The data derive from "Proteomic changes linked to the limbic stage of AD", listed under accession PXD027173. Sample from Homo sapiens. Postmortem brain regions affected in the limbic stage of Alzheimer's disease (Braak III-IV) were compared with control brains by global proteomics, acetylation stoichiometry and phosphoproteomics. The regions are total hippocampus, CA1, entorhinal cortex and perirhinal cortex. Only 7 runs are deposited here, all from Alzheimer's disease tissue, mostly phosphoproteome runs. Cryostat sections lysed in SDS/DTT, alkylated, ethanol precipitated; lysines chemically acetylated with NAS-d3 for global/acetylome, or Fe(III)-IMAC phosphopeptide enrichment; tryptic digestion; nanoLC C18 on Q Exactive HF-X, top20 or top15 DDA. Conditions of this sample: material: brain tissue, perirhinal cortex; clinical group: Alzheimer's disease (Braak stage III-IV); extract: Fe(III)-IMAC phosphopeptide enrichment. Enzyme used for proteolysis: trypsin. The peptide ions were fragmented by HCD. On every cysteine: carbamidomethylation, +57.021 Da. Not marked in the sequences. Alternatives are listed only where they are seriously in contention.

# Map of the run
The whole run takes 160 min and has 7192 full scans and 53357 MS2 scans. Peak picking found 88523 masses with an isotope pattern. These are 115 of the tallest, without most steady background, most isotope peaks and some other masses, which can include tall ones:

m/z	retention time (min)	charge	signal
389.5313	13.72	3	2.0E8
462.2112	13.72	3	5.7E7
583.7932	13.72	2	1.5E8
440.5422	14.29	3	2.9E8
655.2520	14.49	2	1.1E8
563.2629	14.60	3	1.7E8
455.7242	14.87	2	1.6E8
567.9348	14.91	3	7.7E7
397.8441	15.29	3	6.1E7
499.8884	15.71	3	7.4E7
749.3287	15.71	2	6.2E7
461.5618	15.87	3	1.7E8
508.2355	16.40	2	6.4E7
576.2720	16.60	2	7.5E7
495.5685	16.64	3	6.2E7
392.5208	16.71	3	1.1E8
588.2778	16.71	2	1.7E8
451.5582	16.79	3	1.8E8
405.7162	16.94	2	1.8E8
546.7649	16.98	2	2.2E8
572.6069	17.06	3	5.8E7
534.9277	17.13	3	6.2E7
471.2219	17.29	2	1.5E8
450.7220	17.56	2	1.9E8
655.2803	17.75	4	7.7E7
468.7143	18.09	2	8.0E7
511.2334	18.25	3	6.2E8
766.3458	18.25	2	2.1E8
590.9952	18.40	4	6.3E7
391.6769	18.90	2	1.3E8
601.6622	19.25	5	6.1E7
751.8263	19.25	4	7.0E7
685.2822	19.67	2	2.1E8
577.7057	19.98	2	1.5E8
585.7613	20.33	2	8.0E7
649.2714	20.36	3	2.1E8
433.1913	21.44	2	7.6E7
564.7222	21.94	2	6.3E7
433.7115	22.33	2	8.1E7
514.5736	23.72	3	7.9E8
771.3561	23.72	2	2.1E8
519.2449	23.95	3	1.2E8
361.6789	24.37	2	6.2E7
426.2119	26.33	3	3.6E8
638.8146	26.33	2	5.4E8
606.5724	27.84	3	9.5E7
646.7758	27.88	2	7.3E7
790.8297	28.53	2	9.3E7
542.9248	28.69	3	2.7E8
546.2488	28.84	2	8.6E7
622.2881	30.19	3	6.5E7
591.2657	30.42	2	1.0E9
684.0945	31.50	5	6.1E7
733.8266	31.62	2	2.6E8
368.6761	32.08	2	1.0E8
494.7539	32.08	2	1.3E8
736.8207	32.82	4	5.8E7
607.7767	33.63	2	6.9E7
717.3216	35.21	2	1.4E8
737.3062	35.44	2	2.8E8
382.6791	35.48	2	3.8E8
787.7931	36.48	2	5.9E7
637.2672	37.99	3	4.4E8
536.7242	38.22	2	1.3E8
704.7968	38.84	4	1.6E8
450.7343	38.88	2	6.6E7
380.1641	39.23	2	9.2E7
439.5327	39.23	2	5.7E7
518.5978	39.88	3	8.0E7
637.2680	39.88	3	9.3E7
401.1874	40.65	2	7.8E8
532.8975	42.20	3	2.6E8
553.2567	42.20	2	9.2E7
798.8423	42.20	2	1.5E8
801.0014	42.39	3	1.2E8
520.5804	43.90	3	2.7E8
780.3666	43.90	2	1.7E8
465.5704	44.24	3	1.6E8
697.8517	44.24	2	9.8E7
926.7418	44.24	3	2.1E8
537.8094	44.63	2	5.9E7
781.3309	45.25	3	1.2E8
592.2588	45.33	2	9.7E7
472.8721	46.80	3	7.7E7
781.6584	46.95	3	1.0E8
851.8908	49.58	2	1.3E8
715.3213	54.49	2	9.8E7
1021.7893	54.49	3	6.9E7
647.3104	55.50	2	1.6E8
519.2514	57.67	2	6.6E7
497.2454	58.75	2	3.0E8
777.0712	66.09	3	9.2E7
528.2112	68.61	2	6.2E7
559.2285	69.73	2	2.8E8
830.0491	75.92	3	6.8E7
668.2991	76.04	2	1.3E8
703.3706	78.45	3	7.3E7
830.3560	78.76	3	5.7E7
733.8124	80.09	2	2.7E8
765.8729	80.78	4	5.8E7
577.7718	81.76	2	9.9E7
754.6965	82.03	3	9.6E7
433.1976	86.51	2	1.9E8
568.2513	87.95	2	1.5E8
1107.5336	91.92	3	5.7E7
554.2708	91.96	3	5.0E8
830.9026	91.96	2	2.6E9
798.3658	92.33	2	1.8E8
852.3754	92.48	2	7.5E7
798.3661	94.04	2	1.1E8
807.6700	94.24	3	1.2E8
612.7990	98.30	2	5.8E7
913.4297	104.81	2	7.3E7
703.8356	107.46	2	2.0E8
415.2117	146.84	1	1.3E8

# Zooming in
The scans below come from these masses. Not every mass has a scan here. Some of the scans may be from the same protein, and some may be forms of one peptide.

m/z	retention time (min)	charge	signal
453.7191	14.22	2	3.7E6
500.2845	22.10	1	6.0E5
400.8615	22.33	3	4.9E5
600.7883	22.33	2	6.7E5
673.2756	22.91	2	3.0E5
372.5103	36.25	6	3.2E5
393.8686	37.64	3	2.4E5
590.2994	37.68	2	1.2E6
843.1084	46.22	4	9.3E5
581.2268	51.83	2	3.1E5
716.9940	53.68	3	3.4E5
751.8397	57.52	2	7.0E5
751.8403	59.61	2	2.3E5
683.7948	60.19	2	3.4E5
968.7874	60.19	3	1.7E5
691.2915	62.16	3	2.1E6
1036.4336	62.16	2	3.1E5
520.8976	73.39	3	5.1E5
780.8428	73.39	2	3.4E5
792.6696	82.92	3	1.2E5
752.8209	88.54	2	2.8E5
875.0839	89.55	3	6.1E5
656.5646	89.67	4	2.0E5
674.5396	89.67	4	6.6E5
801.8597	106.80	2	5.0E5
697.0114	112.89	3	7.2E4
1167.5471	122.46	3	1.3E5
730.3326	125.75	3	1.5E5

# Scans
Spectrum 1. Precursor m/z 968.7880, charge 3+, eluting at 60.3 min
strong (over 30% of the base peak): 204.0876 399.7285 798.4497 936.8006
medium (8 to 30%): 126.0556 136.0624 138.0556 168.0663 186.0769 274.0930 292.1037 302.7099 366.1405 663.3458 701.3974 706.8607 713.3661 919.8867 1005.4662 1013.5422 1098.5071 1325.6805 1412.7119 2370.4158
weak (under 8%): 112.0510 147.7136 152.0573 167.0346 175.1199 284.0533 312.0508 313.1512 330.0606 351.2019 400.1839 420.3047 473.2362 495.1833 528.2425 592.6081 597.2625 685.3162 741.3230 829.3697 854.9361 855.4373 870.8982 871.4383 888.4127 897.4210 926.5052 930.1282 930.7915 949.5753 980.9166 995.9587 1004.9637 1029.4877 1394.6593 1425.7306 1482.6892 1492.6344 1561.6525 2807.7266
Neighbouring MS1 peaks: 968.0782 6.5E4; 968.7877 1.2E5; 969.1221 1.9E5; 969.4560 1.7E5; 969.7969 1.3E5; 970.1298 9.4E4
Peak annotations: y1+ 175.1199, int. QSP 313.1512, y7++ 351.2019, y8++ 399.7285, int. QSPS 400.1839, b4+ 473.2362, int. PSQSQ 528.2425, y13++ 663.3458, b6+ 685.3162, y7+ 701.3974, y14++ 706.8607, y8+ 798.4497, b8+ 829.3697, y17++ 854.9361, y17++ 13C 855.4373, b18-H3PO4++ 897.4210, y9+ 926.5052, b19-H2O++ 980.9166, b20-H3PO4++ 1004.9637, y10+ 1013.5422, b10+ 1029.4877, b11-H3PO4+ 1098.5071, y13+ 1325.6805, b14-H3PO4+ 1394.6593, y14+ 1412.7119, b14+ 1492.6344, b15-H2O+ 1561.6525
ID: TKDQPDGSSLS(+79.97)PAQSPSQSQPPAASSLR
Probability: 0.90
Lower-ranked matches: n/a
Source protein: Myosin phosphatase Rho-interacting protein (MPRIP, Q6WCQ1)

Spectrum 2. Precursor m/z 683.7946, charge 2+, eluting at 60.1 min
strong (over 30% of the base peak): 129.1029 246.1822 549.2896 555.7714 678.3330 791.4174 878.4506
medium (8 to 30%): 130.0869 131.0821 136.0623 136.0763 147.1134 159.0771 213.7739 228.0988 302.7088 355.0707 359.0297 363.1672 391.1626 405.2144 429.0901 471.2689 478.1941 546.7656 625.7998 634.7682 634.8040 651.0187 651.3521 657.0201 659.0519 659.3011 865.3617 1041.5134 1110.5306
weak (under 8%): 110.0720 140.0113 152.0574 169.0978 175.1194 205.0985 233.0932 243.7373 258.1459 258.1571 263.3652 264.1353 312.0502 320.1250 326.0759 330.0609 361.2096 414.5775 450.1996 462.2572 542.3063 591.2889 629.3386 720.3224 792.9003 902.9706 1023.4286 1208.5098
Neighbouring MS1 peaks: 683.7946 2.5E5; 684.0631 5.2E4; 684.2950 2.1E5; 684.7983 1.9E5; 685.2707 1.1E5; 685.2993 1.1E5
Peak annotations: y1-H2O+ 129.1029, y1-NH3+ 130.0869, a2+ 131.0821, imm Y 136.0763, y1+ 147.1134, b2+ 159.0771, b3-H3PO4+ 228.0988, y2+ 246.1822, b3+ 326.0759, y3+ 361.2096, b4-H3PO4+ 391.1626, y4+ 462.2572, b5-H3PO4+ 478.1941, y5+ 549.2896, y10-H3PO4++ 555.7714, precursor-H3PO4++ 634.8040, y6+ 678.3330, b7-H3PO4+ 720.3224, y7+ 791.4174, y8+ 878.4506, b10-H3PO4+ 1023.4286, y9+ 1041.5134, y10-H3PO4+ 1110.5306, y10+ 1208.5098
ID: SAS(+79.97)YSLESTDVK
Probability: 0.99
Lower-ranked matches: n/a
Source protein: GRB2-associated and regulator of MAPK protein 1 (GAREM1, Q9H706)

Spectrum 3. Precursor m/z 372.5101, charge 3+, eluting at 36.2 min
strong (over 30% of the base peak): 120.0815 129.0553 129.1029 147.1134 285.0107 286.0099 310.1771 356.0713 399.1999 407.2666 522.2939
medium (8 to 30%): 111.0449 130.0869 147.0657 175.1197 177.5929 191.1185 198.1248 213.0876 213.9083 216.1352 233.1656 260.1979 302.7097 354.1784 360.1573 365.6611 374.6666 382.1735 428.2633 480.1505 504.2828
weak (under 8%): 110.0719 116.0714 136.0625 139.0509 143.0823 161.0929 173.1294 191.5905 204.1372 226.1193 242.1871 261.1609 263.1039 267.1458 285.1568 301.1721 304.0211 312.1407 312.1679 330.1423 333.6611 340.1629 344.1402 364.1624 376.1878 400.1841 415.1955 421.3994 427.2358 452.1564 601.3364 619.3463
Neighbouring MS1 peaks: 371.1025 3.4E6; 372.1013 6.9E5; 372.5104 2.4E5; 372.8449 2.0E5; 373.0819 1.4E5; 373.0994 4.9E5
Peak annotations: imm F 120.0815, y1-H2O+ 129.1029, y1-NH3+ 130.0869, b3-H3PO4++ 143.0823, y1+ 147.1134, b2-H2O+ 198.1248, y3++ 204.1372, b2+ 216.1352, y2-H2O+ 242.1871, y2+ 260.1979, b3-H3PO4+ 285.1568, y5-H2O++ 301.1721, y5++ 310.1771, int. PDF 360.1573, int. DFL 376.1878, b4-H3PO4+ 399.1999, y3+ 407.2666, b4-NH3+ 480.1505, y4-H2O+ 504.2828, y4+ 522.2939, y5-H2O+ 601.3364, y5+ 619.3463
ID: SKS(+79.97)NPDFLK
Probability: 0.85
Lower-ranked matches: S(+79.97)KSNPDFLK (confidence 0.15)
Localization is not certain.
Source protein: Myosin phosphatase Rho-interacting protein (MPRIP, Q6WCQ1)

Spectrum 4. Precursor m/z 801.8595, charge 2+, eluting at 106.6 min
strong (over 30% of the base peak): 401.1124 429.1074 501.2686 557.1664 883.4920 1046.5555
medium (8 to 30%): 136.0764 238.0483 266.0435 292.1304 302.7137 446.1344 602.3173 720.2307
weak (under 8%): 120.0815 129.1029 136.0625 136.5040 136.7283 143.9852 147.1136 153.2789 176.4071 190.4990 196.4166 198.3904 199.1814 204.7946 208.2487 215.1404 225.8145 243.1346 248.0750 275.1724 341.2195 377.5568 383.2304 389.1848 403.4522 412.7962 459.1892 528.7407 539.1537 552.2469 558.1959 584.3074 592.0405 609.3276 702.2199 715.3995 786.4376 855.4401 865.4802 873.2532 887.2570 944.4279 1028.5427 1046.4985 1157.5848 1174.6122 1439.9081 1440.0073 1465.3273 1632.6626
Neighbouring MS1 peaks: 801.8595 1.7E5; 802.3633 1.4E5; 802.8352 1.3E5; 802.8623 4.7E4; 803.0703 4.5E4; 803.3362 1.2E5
Peak annotations: no assignments
ID: no confident match

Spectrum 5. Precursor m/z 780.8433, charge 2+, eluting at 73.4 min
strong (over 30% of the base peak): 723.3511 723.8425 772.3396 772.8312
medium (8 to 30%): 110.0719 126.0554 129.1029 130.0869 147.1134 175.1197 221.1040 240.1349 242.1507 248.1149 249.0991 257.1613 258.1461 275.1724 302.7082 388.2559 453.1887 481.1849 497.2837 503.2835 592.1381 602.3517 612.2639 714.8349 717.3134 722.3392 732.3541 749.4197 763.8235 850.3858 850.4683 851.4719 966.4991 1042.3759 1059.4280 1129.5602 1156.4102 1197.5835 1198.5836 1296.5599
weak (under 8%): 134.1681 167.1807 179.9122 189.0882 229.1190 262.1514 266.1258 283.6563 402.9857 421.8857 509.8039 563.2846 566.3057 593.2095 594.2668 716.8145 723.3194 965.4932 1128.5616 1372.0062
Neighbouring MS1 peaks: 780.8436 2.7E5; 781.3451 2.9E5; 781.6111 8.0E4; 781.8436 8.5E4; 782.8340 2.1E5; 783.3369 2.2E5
Peak annotations: imm H 110.0719, y1-H2O+ 129.1029, y1-NH3+ 130.0869, y1+ 147.1134, b2-H2O+ 248.1149, b2-NH3+ 249.0991, y2-H2O+ 257.1613, y2-NH3+ 258.1461, b2+ 266.1258, y2+ 275.1724, y3+ 388.2559, y4+ 503.2835, y5+ 602.3517, y11++ 716.8145, y11++ 13C 717.3134, y6+ 749.4197, y7+ 850.4683, y7+ 13C 851.4719, y8+ 965.4932, y9+ 1128.5616, b9-NH3+ 1156.4102, y10-H3PO4+ 1197.5835
ID: QHS(+79.97)YDTFVDLQK
Probability: 0.99
Lower-ranked matches: n/a
Source protein: Glutamate receptor ionotropic, NMDA 2B (GRIN2B, Q13224)

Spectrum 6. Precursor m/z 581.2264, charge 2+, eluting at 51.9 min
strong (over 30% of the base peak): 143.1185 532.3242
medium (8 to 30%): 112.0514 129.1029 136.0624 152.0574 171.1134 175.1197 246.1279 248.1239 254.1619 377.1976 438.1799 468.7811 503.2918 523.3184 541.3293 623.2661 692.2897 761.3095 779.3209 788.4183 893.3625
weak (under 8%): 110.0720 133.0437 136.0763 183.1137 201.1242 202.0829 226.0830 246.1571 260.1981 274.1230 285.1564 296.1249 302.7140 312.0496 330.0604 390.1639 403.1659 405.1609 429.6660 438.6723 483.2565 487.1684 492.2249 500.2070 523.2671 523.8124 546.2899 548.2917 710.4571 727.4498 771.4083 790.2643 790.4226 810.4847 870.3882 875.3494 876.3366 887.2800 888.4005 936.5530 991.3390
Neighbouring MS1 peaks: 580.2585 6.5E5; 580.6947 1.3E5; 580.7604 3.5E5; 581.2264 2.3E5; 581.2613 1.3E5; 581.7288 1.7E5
Peak annotations: a2+ 143.1185, b2+ 171.1134, y1+ 175.1197, y2+ 246.1571, b3+ 285.1564, y3+ 377.1976, y7-H3PO4++ 390.1639, y8-H2O++ 487.1684, y4+ 492.2249, y5+ 623.2661, y6-H3PO4+ 692.2897, y7-H3PO4+ 779.3209, y6+ 790.2643, y8-H3PO4+ 893.3625, y8+ 991.3390
ID: GLNSS(+79.97)MDMAR
Probability: 0.98
Lower-ranked matches: n/a
Source protein: Ras/Rap GTPase-activating protein SynGAP (SYNGAP1, Q96PV0)

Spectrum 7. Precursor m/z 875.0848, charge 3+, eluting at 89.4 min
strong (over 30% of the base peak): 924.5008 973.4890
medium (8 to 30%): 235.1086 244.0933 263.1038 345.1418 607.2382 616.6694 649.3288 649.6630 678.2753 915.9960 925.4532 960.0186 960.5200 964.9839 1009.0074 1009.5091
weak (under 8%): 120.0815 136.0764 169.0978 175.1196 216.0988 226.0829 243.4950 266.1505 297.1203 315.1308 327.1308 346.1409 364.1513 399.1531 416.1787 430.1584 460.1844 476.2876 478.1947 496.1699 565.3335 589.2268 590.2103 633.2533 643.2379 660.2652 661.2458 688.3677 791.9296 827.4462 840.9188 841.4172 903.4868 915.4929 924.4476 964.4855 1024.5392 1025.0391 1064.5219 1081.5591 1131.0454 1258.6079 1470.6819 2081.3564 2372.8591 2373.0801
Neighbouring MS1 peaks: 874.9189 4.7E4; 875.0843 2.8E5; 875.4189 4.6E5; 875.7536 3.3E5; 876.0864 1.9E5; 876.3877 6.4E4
Peak annotations: imm F 120.0815, int. AP 169.0978, y1+ 175.1196, int. TN 216.0988, int. NE-H2O 226.0829, a2+ 235.1086, int. NE 244.0933, b2+ 263.1038, int. APP 266.1505, int. NEA-H2O 297.1203, int. NEA 315.1308, int. TNE-H2O 327.1308, int. TNE 345.1418, b3-H2O+ 346.1409, b3+ 364.1513, int. TNEA 416.1787, b4-H2O+ 460.1844, int. PPAPL 476.2876, b4+ 478.1947, y4+ 565.3335, b5-H2O+ 589.2268, b5-NH3+ 590.2103, b5+ 607.2382, b6-H2O+ 660.2652, b6-NH3+ 661.2458, b6+ 678.2753, y15-H3PO4++ 791.9296, y16-H3PO4++ 827.4462, y15++ 840.9188, y15++ 13C 841.4172, y18-H3PO4++ 924.5008, y19-H3PO4++ 960.0186, y19-H3PO4++ 13C 960.5200, y18-H2O++ 964.4855, y18-NH3++ 964.9839, y18++ 973.4890, y19++ 1009.0074, y19++ 13C 1009.5091, y20-H3PO4++ 1024.5392, y20-H3PO4++ 13C 1025.0391, y20-H2O++ 1064.5219, y21-H3PO4++ 1081.5591, y11+ 1258.6079, y13+ 1470.6819
ID: DFTNEAPPAPLPDASASPLS(+79.97)PHRR
Probability: 0.65
Lower-ranked matches: DFTNEAPPAPLPDASAS(+79.97)PLSPHRR (confidence 0.20); another sequence or form (confidence 0.15)
Localization is not certain.
Source protein: Myosin phosphatase Rho-interacting protein (MPRIP, Q6WCQ1)

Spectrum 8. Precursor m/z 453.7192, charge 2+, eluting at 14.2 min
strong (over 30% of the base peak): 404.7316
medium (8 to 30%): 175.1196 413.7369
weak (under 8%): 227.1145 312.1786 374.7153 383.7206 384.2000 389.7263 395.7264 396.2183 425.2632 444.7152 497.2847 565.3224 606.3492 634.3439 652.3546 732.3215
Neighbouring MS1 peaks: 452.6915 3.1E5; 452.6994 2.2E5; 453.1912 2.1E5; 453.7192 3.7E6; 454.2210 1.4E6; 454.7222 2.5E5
Peak annotations: y1+ 175.1196, b2-NH3+ 227.1145, y2+ 312.1786, b4-H3PO4+ 384.2000, precursor-H3PO4++ 404.7316, y3+ 425.2632, precursor-H2O++ 444.7152, b5-H3PO4+ 497.2847, y5-H3PO4+ 565.3224, b6-H3PO4+ 634.3439, b6+ 732.3215
ID: SRAS(+79.97)IHR
Probability: 0.95
Lower-ranked matches: n/a
Source protein: Ras/Rap GTPase-activating protein SynGAP (SYNGAP1, Q96PV0)

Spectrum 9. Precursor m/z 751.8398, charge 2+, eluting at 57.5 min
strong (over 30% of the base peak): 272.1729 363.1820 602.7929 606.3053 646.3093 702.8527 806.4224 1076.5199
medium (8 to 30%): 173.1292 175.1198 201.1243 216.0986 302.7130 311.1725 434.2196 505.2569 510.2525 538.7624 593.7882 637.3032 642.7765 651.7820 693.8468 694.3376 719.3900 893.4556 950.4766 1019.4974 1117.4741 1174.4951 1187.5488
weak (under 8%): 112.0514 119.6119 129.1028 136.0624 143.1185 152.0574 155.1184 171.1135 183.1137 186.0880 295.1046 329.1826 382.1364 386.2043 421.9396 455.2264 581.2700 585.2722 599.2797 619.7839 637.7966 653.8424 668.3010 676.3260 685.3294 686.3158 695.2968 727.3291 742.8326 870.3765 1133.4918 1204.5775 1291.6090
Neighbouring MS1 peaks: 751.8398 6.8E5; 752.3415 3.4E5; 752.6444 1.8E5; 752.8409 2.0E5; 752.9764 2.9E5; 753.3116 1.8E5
Peak annotations: a2+ 173.1292, y1+ 175.1198, b2-H2O+ 183.1137, int. QG 186.0880, b2+ 201.1243, int. SQ 216.0986, b3-H2O+ 311.1725, b3+ 329.1826, y3+ 363.1820, b4+ 386.2043, y4+ 434.2196, b5-H3PO4+ 455.2264, y5+ 505.2569, y11-H3PO4++ 510.2525, y12-H3PO4++ 538.7624, b7-H3PO4+ 599.2797, y13-H3PO4++ 602.7929, y6+ 606.3053, y13-H2O++ 642.7765, y14-H3PO4++ 646.3093, y13++ 651.7820, b8-H3PO4+ 686.3158, y14++ 695.2968, precursor-H3PO4++ 702.8527, y7+ 719.3900, precursor-H2O++ 742.8326, y8+ 806.4224, y9+ 893.4556, y10+ 950.4766, y11-H3PO4+ 1019.4974, y12-H3PO4+ 1076.5199, y11+ 1117.4741, y12+ 1174.4951, y13-H3PO4+ 1204.5775, y14-H3PO4+ 1291.6090
ID: LSQGS(+79.97)GSSITAAGMR
Probability: 0.99
Lower-ranked matches: n/a
Source protein: Ras/Rap GTPase-activating protein SynGAP (SYNGAP1, Q96PV0)

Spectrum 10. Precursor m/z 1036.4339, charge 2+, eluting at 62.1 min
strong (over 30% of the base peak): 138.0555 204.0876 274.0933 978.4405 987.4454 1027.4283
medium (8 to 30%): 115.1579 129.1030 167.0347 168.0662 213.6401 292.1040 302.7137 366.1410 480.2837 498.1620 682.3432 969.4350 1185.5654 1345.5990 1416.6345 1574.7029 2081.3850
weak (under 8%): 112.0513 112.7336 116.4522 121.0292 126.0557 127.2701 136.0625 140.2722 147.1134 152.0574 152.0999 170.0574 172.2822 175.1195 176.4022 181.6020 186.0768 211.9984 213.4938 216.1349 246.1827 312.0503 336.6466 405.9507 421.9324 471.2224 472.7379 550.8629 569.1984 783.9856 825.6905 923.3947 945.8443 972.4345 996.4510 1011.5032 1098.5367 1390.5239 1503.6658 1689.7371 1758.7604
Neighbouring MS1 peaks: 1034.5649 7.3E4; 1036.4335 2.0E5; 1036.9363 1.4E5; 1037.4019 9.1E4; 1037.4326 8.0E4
Peak annotations: y1-H2O+ 129.1030, y1+ 147.1134, b2+ 216.1349, y2+ 246.1827, b5-H3PO4+ 471.2224, y4+ 480.2837, b4+ 498.1620, b5+ 569.1984, y6+ 682.3432, y18-H3PO4++ 923.3947, precursor-H3PO4++ 987.4454, y9+ 1011.5032, precursor-H2O++ 1027.4283, y10+ 1098.5367, y11+ 1185.5654, y12+ 1345.5990, b13+ 1390.5239, y13+ 1416.6345, y14+ 1503.6658, y15+ 1574.7029, y16+ 1689.7371, y17-H3PO4+ 1758.7604
ID: KSS(+79.97)DASACSSSEISDSFVK
Probability: 0.90
Lower-ranked matches: KS(+79.97)SDASACSSSEISDSFVK (confidence 0.10)
Localization is not certain.
Source protein: Isoform 6 of cAMP-dependent protein kinase catalytic subunit beta (PRKACB, P22694-6)

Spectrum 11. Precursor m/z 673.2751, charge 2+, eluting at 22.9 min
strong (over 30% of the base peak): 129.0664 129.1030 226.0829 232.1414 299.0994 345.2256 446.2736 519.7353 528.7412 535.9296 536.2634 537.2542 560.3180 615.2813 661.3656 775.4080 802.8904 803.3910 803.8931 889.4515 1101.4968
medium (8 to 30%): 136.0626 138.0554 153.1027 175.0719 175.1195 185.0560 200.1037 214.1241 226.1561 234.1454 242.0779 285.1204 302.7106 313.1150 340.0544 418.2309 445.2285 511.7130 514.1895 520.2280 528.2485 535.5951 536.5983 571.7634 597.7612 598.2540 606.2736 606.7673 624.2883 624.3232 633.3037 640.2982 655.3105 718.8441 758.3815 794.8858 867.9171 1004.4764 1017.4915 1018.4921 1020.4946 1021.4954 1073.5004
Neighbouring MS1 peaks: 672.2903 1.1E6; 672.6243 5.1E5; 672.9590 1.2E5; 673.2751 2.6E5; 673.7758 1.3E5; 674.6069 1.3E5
Peak annotations: b2+ 175.0719, y1+ 175.1195, y2+ 232.1414, y3+ 345.2256, y8++ 445.2285, y4+ 446.2736, y10-H3PO4++ 537.2542, y5+ 560.3180, precursor-H3PO4++ 624.2883, y6+ 661.3656, y7-NH3+ 758.3815, y7+ 775.4080, y8+ 889.4515, y9+ 1004.4764, y10-H3PO4+ 1073.5004
ID: SSS(+79.97)DNNTNTLGR
Probability: 0.98
Lower-ranked matches: n/a
Source protein: E3 ubiquitin-protein ligase HECTD1 (HECTD1, Q9ULT8)

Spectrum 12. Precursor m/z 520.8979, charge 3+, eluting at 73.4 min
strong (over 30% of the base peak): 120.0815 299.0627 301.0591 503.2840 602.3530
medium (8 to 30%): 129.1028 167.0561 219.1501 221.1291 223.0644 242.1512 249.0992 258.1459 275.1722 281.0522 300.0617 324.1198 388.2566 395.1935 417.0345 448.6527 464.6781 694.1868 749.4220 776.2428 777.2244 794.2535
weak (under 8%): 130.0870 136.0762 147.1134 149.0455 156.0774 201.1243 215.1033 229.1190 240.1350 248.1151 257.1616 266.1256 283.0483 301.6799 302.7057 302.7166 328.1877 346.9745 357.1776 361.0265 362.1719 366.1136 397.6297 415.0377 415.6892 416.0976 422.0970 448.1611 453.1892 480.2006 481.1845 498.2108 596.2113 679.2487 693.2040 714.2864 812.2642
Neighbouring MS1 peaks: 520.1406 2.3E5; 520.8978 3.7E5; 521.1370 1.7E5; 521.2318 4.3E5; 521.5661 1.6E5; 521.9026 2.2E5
Same neutral mass as scan 5, in a different charge state and at about the same time. Shared peaks include scan 5's b2+, y1+, y2+, y3+, y4+, y5+ and y6+.
Peak annotations: imm F 120.0815, y1-H2O+ 129.1028, y1-NH3+ 130.0870, imm Y 136.0762, y1+ 147.1134, int. DL-CO 201.1243, int. VD 215.1033, int. DL 229.1190, int. LQ 242.1512, b2-H2O+ 248.1151, b2-NH3+ 249.0992, y2-H2O+ 257.1616, y2-NH3+ 258.1459, b2+ 266.1256, y2+ 275.1722, y5++ 301.6799, int. VDL 328.1877, int. DLQ 357.1776, int. FVD 362.1719, y3+ 388.2566, b6-H2O++ 397.6297, b3-NH3+ 416.0976, b4-H3PO4+ 498.2108, y4+ 503.2840, y5+ 602.3530, b5-H2O+ 693.2040, b5-NH3+ 694.1868, b6-H3PO4+ 714.2864, y6+ 749.4220, b6-H2O+ 794.2535, b6+ 812.2642
ID: QHS(+79.97)YDTFVDLQK
Probability: 0.95
Lower-ranked matches: n/a
Source protein: Glutamate receptor ionotropic, NMDA 2B (GRIN2B, Q13224)

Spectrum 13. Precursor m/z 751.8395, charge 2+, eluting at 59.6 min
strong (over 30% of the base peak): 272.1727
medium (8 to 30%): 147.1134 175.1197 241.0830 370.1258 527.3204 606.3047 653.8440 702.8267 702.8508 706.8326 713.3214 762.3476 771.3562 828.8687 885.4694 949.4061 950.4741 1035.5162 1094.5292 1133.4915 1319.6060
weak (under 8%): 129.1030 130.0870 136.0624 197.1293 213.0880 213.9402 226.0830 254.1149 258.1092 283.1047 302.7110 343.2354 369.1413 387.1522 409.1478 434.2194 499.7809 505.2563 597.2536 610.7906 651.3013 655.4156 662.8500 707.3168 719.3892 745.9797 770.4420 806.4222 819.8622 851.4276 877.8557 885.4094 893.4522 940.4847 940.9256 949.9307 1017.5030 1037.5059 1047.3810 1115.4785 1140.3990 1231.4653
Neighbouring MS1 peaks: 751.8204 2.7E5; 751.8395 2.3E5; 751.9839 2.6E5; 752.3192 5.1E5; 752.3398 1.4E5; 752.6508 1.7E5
Same precursor as scan 9, but 2 min later. A modification may sit on another residue here, which would move the fragments between the two sites. The peaks in common include scan 9's y1+, y4+, y5+, y6+, y7+, y8+, y9+ and y10+.
Peak annotations: y1+ 175.1197, b3+ 409.1478, y4+ 434.2194, y5+ 505.2563, y6+ 606.3047, precursor-H3PO4++ 702.8508, y7+ 719.3892, y8+ 806.4222, y9+ 893.4522, y10+ 950.4741, y11+ 1037.5059, y12+ 1094.5292
ID: LS(+79.97)QGSGSSITAAGMR
Probability: 0.99
Lower-ranked matches: n/a
Source protein: Ras/Rap GTPase-activating protein SynGAP (SYNGAP1, Q96PV0)

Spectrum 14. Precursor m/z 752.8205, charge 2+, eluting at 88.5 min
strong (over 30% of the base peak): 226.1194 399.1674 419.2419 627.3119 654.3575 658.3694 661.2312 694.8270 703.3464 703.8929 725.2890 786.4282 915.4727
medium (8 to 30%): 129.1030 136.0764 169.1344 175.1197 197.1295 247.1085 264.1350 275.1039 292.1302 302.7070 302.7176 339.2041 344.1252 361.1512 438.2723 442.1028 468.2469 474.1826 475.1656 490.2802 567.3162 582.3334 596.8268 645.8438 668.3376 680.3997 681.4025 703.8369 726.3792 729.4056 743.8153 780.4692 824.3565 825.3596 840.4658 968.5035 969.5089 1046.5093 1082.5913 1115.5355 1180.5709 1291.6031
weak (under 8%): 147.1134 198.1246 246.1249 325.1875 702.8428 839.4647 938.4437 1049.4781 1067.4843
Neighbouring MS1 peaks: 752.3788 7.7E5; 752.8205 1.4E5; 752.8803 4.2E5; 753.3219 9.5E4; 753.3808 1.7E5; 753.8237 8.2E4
Peak annotations: imm Y 136.0764, y1+ 175.1197, int. GAP 226.1194, a2+ 264.1350, b2-NH3+ 275.1039, b2+ 292.1302, b3-H3PO4+ 361.1512, y3+ 419.2419, b3-NH3+ 442.1028, y4+ 490.2802, y6+ 658.3694, precursor-H3PO4++ 703.8369, y7+ 729.4056, precursor-H2O++ 743.8153, y8+ 786.4282, y9+ 915.4727, y10+ 1046.5093, y11-H3PO4+ 1115.5355
ID: QYS(+79.97)MEGAPAAPFR
Probability: 0.99
Lower-ranked matches: n/a
Source protein: Ras/Rap GTPase-activating protein SynGAP (SYNGAP1, Q96PV0)

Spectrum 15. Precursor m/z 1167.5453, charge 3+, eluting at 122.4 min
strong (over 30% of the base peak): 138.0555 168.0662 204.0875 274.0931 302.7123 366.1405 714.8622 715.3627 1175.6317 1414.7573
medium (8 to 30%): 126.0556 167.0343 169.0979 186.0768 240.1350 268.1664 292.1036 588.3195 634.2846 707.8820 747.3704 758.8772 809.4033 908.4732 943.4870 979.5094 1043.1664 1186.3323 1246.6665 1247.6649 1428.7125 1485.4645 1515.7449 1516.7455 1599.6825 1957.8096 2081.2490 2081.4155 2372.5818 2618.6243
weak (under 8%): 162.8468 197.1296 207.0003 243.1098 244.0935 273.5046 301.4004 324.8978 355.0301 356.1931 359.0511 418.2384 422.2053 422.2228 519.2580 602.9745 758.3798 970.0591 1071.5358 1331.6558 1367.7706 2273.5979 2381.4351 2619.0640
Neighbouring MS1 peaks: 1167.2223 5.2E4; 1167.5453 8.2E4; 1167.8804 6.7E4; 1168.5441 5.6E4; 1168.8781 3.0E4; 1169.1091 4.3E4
Peak annotations: int. PAA 240.1350, b3+ 243.1098, int. APV 268.1664, b4+ 356.1931, b5+ 519.2580, y12++ 588.3195, b6+ 634.2846, y15++ 707.8820, b7+ 747.3704, y8+ 809.4033, y9+ 908.4732, y10+ 979.5094, y12+ 1175.6317, y13+ 1246.6665, y13+ 13C 1247.6649, y15+ 1414.7573, b17+ 1957.8096
ID: AGNLYDISEDNS(+79.97)LQELDQPAAPVAVTSNASTTK at M+1
Probability: 0.45
Lower-ranked matches: AGNLYDIS(+79.97)EDNSLQELDQPAAPVAVTSNASTTK at M+1 (confidence 0.40)
Localization is not certain.
Source protein: Glutamate receptor ionotropic, NMDA 2B (GRIN2B, Q13224)

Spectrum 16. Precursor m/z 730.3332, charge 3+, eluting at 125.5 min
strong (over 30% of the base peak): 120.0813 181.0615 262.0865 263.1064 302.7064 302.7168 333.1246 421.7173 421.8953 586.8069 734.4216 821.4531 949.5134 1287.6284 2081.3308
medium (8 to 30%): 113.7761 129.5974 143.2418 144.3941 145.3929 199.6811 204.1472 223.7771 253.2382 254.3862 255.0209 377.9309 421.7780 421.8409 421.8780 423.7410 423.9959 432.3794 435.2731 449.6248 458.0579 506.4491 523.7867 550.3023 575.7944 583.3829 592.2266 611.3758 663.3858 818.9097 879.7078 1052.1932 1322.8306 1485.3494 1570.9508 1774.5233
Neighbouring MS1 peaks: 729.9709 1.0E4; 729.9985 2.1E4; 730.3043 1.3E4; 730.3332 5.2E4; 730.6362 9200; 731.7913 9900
Peak annotations: imm F 120.0813, b2+ 262.0865, b3+ 333.1246, y3+ 435.2731, y9++ 523.7867, y4+ 550.3023, y11-H2O++ 586.8069, y5+ 663.3858, y6+ 734.4216, y7+ 821.4531, y8+ 949.5134, y12-H2O+ 1287.6284
ID: NM(+15.99)ANLS(+79.97)GVN(+0.98)GSPQSALDFIR at M+1
Probability: 0.65
Lower-ranked matches: NM(+15.99)AN(+0.98)LS(+79.97)GVNGSPQSALDFIR at M+1 (confidence 0.20); another sequence or form (confidence 0.15)
Source protein: Glutamate receptor ionotropic, NMDA 2B (GRIN2B, Q13224)

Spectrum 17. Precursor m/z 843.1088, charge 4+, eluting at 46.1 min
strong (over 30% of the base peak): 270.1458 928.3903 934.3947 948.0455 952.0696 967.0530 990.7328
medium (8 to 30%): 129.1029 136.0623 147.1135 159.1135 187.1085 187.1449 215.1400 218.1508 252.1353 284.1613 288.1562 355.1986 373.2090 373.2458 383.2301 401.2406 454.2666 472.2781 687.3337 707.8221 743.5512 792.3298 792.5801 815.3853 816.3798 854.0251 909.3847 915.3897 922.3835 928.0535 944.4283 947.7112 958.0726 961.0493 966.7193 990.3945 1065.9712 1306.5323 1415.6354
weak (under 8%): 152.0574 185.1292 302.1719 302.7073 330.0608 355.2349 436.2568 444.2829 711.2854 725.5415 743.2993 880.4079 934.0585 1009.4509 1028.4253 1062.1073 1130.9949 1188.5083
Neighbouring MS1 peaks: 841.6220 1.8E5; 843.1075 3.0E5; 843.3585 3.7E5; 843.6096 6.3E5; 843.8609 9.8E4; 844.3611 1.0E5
Peak annotations: y1-H2O+ 129.1029, y1+ 147.1135, a2+ 159.1135, b2+ 187.1085, y2+ 218.1508, b3-H2O+ 270.1458, int. STL-H2O 284.1613, b3+ 288.1562, int. STL 302.1719, int. KPE 355.1986, int. STLA 373.2090, a4+ 373.2458, b4-H2O+ 383.2301, b4+ 401.2406, a5+ 444.2829, b5-H2O+ 454.2666, b5+ 472.2781, y6+ 687.3337, y12++ 707.8221, y14++ 815.3853, y7+ 816.3798, y16++ 944.4283, y24+++ 947.7112, y25+++ 966.7193, y26+++ 990.3945, y18++ 1065.9712
ID: VSTLAGPS(+79.97)SDDENEEESKPEKEDEPQEDAK
Probability: 0.50
Lower-ranked matches: VSTLAGPSS(+79.97)DDENEEESKPEKEDEPQEDAK (confidence 0.40)
Localization is not certain.
Source protein: E3 ubiquitin-protein ligase HECTD1 (HECTD1, Q9ULT8)

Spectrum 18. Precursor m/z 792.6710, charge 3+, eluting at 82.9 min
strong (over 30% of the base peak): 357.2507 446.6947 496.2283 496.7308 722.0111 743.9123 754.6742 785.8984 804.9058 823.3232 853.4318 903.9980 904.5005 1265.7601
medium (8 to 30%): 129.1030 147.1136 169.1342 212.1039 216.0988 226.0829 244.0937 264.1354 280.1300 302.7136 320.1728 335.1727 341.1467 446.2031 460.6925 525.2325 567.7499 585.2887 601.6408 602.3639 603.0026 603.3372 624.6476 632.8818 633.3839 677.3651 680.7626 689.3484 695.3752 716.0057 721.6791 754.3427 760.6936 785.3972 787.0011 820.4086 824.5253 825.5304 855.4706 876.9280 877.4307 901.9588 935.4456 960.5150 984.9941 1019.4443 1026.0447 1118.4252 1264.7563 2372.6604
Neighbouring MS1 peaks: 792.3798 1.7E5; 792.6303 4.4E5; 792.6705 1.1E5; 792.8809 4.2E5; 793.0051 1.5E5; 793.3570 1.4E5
Peak annotations: y5+ 602.3639, y14++ 785.3972, precursor-NH3+++ 787.0011, y16-H3PO4++ 876.9280, y16-H3PO4++ 13C 877.4307
ID: QS(+79.97)VMNS(+79.97)PTATMNNTHSNILR
Probability: 0.60
Lower-ranked matches: another sequence or form (confidence 0.40)
Source protein: Glutamate receptor ionotropic, NMDA 2B (GRIN2B, Q13224), if the peptide is right

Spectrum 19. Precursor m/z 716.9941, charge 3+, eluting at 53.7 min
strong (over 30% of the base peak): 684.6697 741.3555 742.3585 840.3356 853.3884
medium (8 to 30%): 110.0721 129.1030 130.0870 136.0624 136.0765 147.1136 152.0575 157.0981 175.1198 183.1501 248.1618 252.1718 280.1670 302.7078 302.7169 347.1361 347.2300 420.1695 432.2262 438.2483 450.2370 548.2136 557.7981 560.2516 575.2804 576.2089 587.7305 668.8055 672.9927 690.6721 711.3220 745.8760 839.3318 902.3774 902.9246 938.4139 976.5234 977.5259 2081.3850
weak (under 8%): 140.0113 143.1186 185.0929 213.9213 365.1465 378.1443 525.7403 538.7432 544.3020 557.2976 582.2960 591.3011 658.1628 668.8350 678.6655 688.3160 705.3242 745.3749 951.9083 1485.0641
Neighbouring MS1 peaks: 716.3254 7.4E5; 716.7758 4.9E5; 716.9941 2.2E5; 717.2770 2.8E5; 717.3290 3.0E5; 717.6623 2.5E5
Peak annotations: imm H 110.0721, y1-H2O+ 129.1030, y1-NH3+ 130.0870, imm Y 136.0765, y1+ 147.1136, a2+ 157.0981, b2+ 185.0929, y2+ 248.1618, y3+ 347.2300, b9++ 432.2262, b4+ 438.2483, b11++ 557.2976, y5+ 591.3011, y6-H2O+ 688.3160, precursor-NH3+++ 711.3220, y8-H3PO4+ 938.4139, b10+ 976.5234, b10+ 13C 977.5259
ID: SPPRPSPGSLHYS(+79.97)DEDVTK
Probability: 0.98
Lower-ranked matches: n/a
Source protein: Protein sidekick-2 (SDK2, Q58EX2)

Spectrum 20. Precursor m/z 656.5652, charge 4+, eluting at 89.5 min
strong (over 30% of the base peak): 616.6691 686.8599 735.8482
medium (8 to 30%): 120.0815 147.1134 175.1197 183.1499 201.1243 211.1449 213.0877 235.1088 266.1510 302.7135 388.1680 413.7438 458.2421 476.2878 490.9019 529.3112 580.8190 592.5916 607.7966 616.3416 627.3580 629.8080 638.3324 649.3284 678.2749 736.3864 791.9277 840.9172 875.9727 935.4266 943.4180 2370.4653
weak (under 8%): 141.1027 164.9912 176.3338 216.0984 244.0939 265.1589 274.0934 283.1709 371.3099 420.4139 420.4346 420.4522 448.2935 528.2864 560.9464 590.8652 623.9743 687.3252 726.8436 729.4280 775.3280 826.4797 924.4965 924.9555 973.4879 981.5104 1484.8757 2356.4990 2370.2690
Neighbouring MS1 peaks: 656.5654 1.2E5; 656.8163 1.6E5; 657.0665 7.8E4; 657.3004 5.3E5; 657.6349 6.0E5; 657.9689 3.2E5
Peak annotations: imm F 120.0815, y1+ 175.1197, int. PL-CO 183.1499, int. LS 201.1243, int. PL 211.1449, int. PD 213.0877, int. TN 216.0984, a2+ 235.1088, int. NE 244.0939, int. APP 266.1510, y4++ 283.1709, int. PPAPL 476.2878, y13+++ 490.9019, y15+++ 560.9464, y11-H3PO4++ 580.8190, y11++ 629.8080, y12-H3PO4++ 638.3324, y18+++ 649.3284, b6+ 678.2749, y13-H3PO4++ 686.8599, y12++ 687.3252, y13-H2O++ 726.8436, y13++ 735.8482, b7+ 775.3280, y15-H3PO4++ 791.9277, y15++ 840.9172, y17-H3PO4++ 875.9727, y18-H3PO4++ 924.4965, y17++ 924.9555, b9+ 943.4180, y18++ 973.4879
ID: DFTNEAPPAPLPDASAS(+79.97)PLSPHRR
Probability: 0.45
Lower-ranked matches: DFTNEAPPAPLPDASASPLS(+79.97)PHRR (confidence 0.25); DFTNEAPPAPLPDAS(+79.97)ASPLSPHRR (confidence 0.20)
Localization is not certain.
Source protein: Myosin phosphatase Rho-interacting protein (MPRIP, Q6WCQ1)

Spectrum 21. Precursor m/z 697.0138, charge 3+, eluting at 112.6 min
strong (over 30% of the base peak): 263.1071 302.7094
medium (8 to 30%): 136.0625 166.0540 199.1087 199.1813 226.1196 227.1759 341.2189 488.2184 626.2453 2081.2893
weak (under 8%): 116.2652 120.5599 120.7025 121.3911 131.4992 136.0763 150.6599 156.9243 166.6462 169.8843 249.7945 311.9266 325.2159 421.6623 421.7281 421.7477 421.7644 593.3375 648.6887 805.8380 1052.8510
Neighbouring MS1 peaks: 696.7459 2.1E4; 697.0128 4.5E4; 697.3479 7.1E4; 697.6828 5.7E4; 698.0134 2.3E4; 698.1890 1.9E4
Peak annotations: y1+ 166.0540, y2-CH4SO+ 199.1087, a2+ 199.1813, int. PQ 226.1196, b2+ 227.1759, y2+ 263.1071, b3+ 341.2189, y4+ 488.2184
ID: IINLGPVHPGPLS(+79.97)PEPQPM(+15.99)
Probability: 0.85
Lower-ranked matches: another sequence or form (confidence 0.15)
Source protein: Type 1 phosphatidylinositol 4,5-bisphosphate 4-phosphatase (PIP4P1, Q86T03)

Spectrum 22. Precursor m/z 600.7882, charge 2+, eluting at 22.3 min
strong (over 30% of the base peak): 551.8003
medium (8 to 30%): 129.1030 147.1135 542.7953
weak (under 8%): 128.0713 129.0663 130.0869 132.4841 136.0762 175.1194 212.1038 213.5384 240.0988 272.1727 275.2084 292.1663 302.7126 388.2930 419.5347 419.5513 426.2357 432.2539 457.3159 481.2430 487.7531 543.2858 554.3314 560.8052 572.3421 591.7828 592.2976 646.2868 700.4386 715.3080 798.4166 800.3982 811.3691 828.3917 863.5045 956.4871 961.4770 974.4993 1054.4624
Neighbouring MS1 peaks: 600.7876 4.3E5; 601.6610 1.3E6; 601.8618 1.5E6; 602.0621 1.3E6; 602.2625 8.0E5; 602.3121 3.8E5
Peak annotations: y1-H2O+ 129.1030, y1-NH3+ 130.0869, imm Y 136.0762, y1+ 147.1135, a2+ 212.1038, b2+ 240.0988, y2+ 275.2084, int. YK 292.1663, y3+ 388.2930, y7-H3PO4++ 432.2539, y4-H3PO4+ 457.3159, y7++ 481.2430, precursor-H3PO4++ 551.8003, y5-H3PO4+ 572.3421, precursor-H2O++ 591.7828, b5+ 646.2868, y6-H3PO4+ 700.4386, b6-H3PO4+ 715.3080, y6+ 798.4166, b7-H3PO4+ 828.3917, y7-H3PO4+ 863.5045, b8-H3PO4+ 956.4871, y7+ 961.4770, b8+ 1054.4624
ID: (-17.03)-QQYKDS(+79.97)LKK
Probability: 0.99
Lower-ranked matches: n/a
Source protein: Glutamate receptor ionotropic, NMDA 2B (GRIN2B, Q13224)

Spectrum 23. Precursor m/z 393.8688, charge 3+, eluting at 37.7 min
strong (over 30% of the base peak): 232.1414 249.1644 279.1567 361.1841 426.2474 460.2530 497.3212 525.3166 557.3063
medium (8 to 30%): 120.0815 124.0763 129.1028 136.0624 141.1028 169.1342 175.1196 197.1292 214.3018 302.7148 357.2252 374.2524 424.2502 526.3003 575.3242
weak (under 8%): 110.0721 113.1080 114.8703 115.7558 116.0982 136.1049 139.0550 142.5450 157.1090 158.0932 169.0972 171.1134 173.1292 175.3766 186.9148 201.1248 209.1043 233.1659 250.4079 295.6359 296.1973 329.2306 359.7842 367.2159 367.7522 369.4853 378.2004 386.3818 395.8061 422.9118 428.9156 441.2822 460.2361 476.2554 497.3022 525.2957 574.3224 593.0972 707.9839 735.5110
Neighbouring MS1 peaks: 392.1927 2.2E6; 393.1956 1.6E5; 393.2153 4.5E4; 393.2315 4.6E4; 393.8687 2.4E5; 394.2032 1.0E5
Peak annotations: y1-H2O+ 157.1090, y1-NH3+ 158.0932, int. VP-CO 169.1342, int. TV-CO 173.1292, y1+ 175.1196, int. VP 197.1292, int. TV 201.1248, y2+ 232.1414, y5++ 279.1567, int. VPV 296.1973, a3+ 329.2306, b3+ 357.2252, y3+ 361.1841, b4-H3PO4+ 426.2474, y4+ 460.2530, b5-H3PO4+ 525.3166, y5+ 557.3063
ID: RTVS(+79.97)VPVEGR
Probability: 0.98
Lower-ranked matches: n/a
Source protein: Ras/Rap GTPase-activating protein SynGAP (SYNGAP1, Q96PV0)

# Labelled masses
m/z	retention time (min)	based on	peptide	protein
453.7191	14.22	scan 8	SRAS(+79.97)IHR	SYNGAP1
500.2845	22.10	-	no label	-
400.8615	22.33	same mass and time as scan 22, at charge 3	(-17.03)-QQYKDS(+79.97)LKK	GRIN2B
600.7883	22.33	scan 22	(-17.03)-QQYKDS(+79.97)LKK	GRIN2B
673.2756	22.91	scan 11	SSS(+79.97)DNNTNTLGR	HECTD1
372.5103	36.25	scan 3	SKS(+79.97)NPDFLK (site uncertain)	MPRIP
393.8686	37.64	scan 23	RTVS(+79.97)VPVEGR	SYNGAP1
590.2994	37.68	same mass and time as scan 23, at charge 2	RTVS(+79.97)VPVEGR	SYNGAP1
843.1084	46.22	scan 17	VSTLAGPS(+79.97)SDDENEEESKPEKEDEPQEDAK (site uncertain)	HECTD1
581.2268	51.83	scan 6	GLNSS(+79.97)MDMAR	SYNGAP1
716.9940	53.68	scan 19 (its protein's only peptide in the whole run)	SPPRPSPGSLHYS(+79.97)DEDVTK	SDK2 (rests on one peptide)
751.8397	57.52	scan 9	LSQGS(+79.97)GSSITAAGMR	SYNGAP1
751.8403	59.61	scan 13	LS(+79.97)QGSGSSITAAGMR	SYNGAP1
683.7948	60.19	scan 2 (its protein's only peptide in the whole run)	SAS(+79.97)YSLESTDVK	GAREM1 (rests on one peptide)
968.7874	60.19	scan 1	TKDQPDGSSLS(+79.97)PAQSPSQSQPPAASSLR	MPRIP
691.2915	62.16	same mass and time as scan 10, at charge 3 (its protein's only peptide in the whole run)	KSS(+79.97)DASACSSSEISDSFVK (site uncertain)	PRKACB (rests on one peptide)
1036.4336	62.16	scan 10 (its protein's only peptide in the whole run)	KSS(+79.97)DASACSSSEISDSFVK (site uncertain)	PRKACB (rests on one peptide)
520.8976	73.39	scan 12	QHS(+79.97)YDTFVDLQK	GRIN2B
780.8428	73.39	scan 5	QHS(+79.97)YDTFVDLQK	GRIN2B
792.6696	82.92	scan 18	QS(+79.97)VMNS(+79.97)PTATMNNTHSNILR (uncertain)	GRIN2B, if the peptide is right
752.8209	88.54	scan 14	QYS(+79.97)MEGAPAAPFR	SYNGAP1
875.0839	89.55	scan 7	DFTNEAPPAPLPDASASPLS(+79.97)PHRR (site uncertain)	MPRIP
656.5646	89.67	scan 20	DFTNEAPPAPLPDASAS(+79.97)PLSPHRR (site uncertain)	MPRIP
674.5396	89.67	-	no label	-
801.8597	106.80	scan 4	no label	-
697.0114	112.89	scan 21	IINLGPVHPGPLS(+79.97)PEPQPM(+15.99)	PIP4P1
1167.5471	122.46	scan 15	AGNLYDISEDNS(+79.97)LQELDQPAAPVAVTSNASTTK at M+1 (site uncertain)	GRIN2B
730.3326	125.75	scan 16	NM(+15.99)ANLS(+79.97)GVN(+0.98)GSPQSALDFIR at M+1 (uncertain)	GRIN2B

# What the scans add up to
- Scans 1, 3, 7 and 20: 3 peptides of Myosin phosphatase Rho-interacting protein (MPRIP, Q6WCQ1). These scans cover residues 210-237, 346-369 and 991-999 of its 1025 residues.
- Scans 5, 12, 15, 16 and 22: 4 peptides of Glutamate receptor ionotropic, NMDA 2B (GRIN2B, Q13224). These scans cover residues 907-926, 1083-1091, 1248-1280 and 1301-1312 of its 1484 residues. Scan 18 may belong here too.
- Scans 6, 8, 9, 13, 14 and 23: 5 peptides of Ras/Rap GTPase-activating protein SynGAP (SYNGAP1, Q96PV0). These scans cover residues 4-10, 84-93, 115-127, 776-785 and 891-905 of its 1343 residues.
- Scans 11 and 17: 2 peptides of E3 ubiquitin-protein ligase HECTD1 (HECTD1, Q9ULT8). These scans cover residues 624-653 and 1569-1580 of its 2610 residues.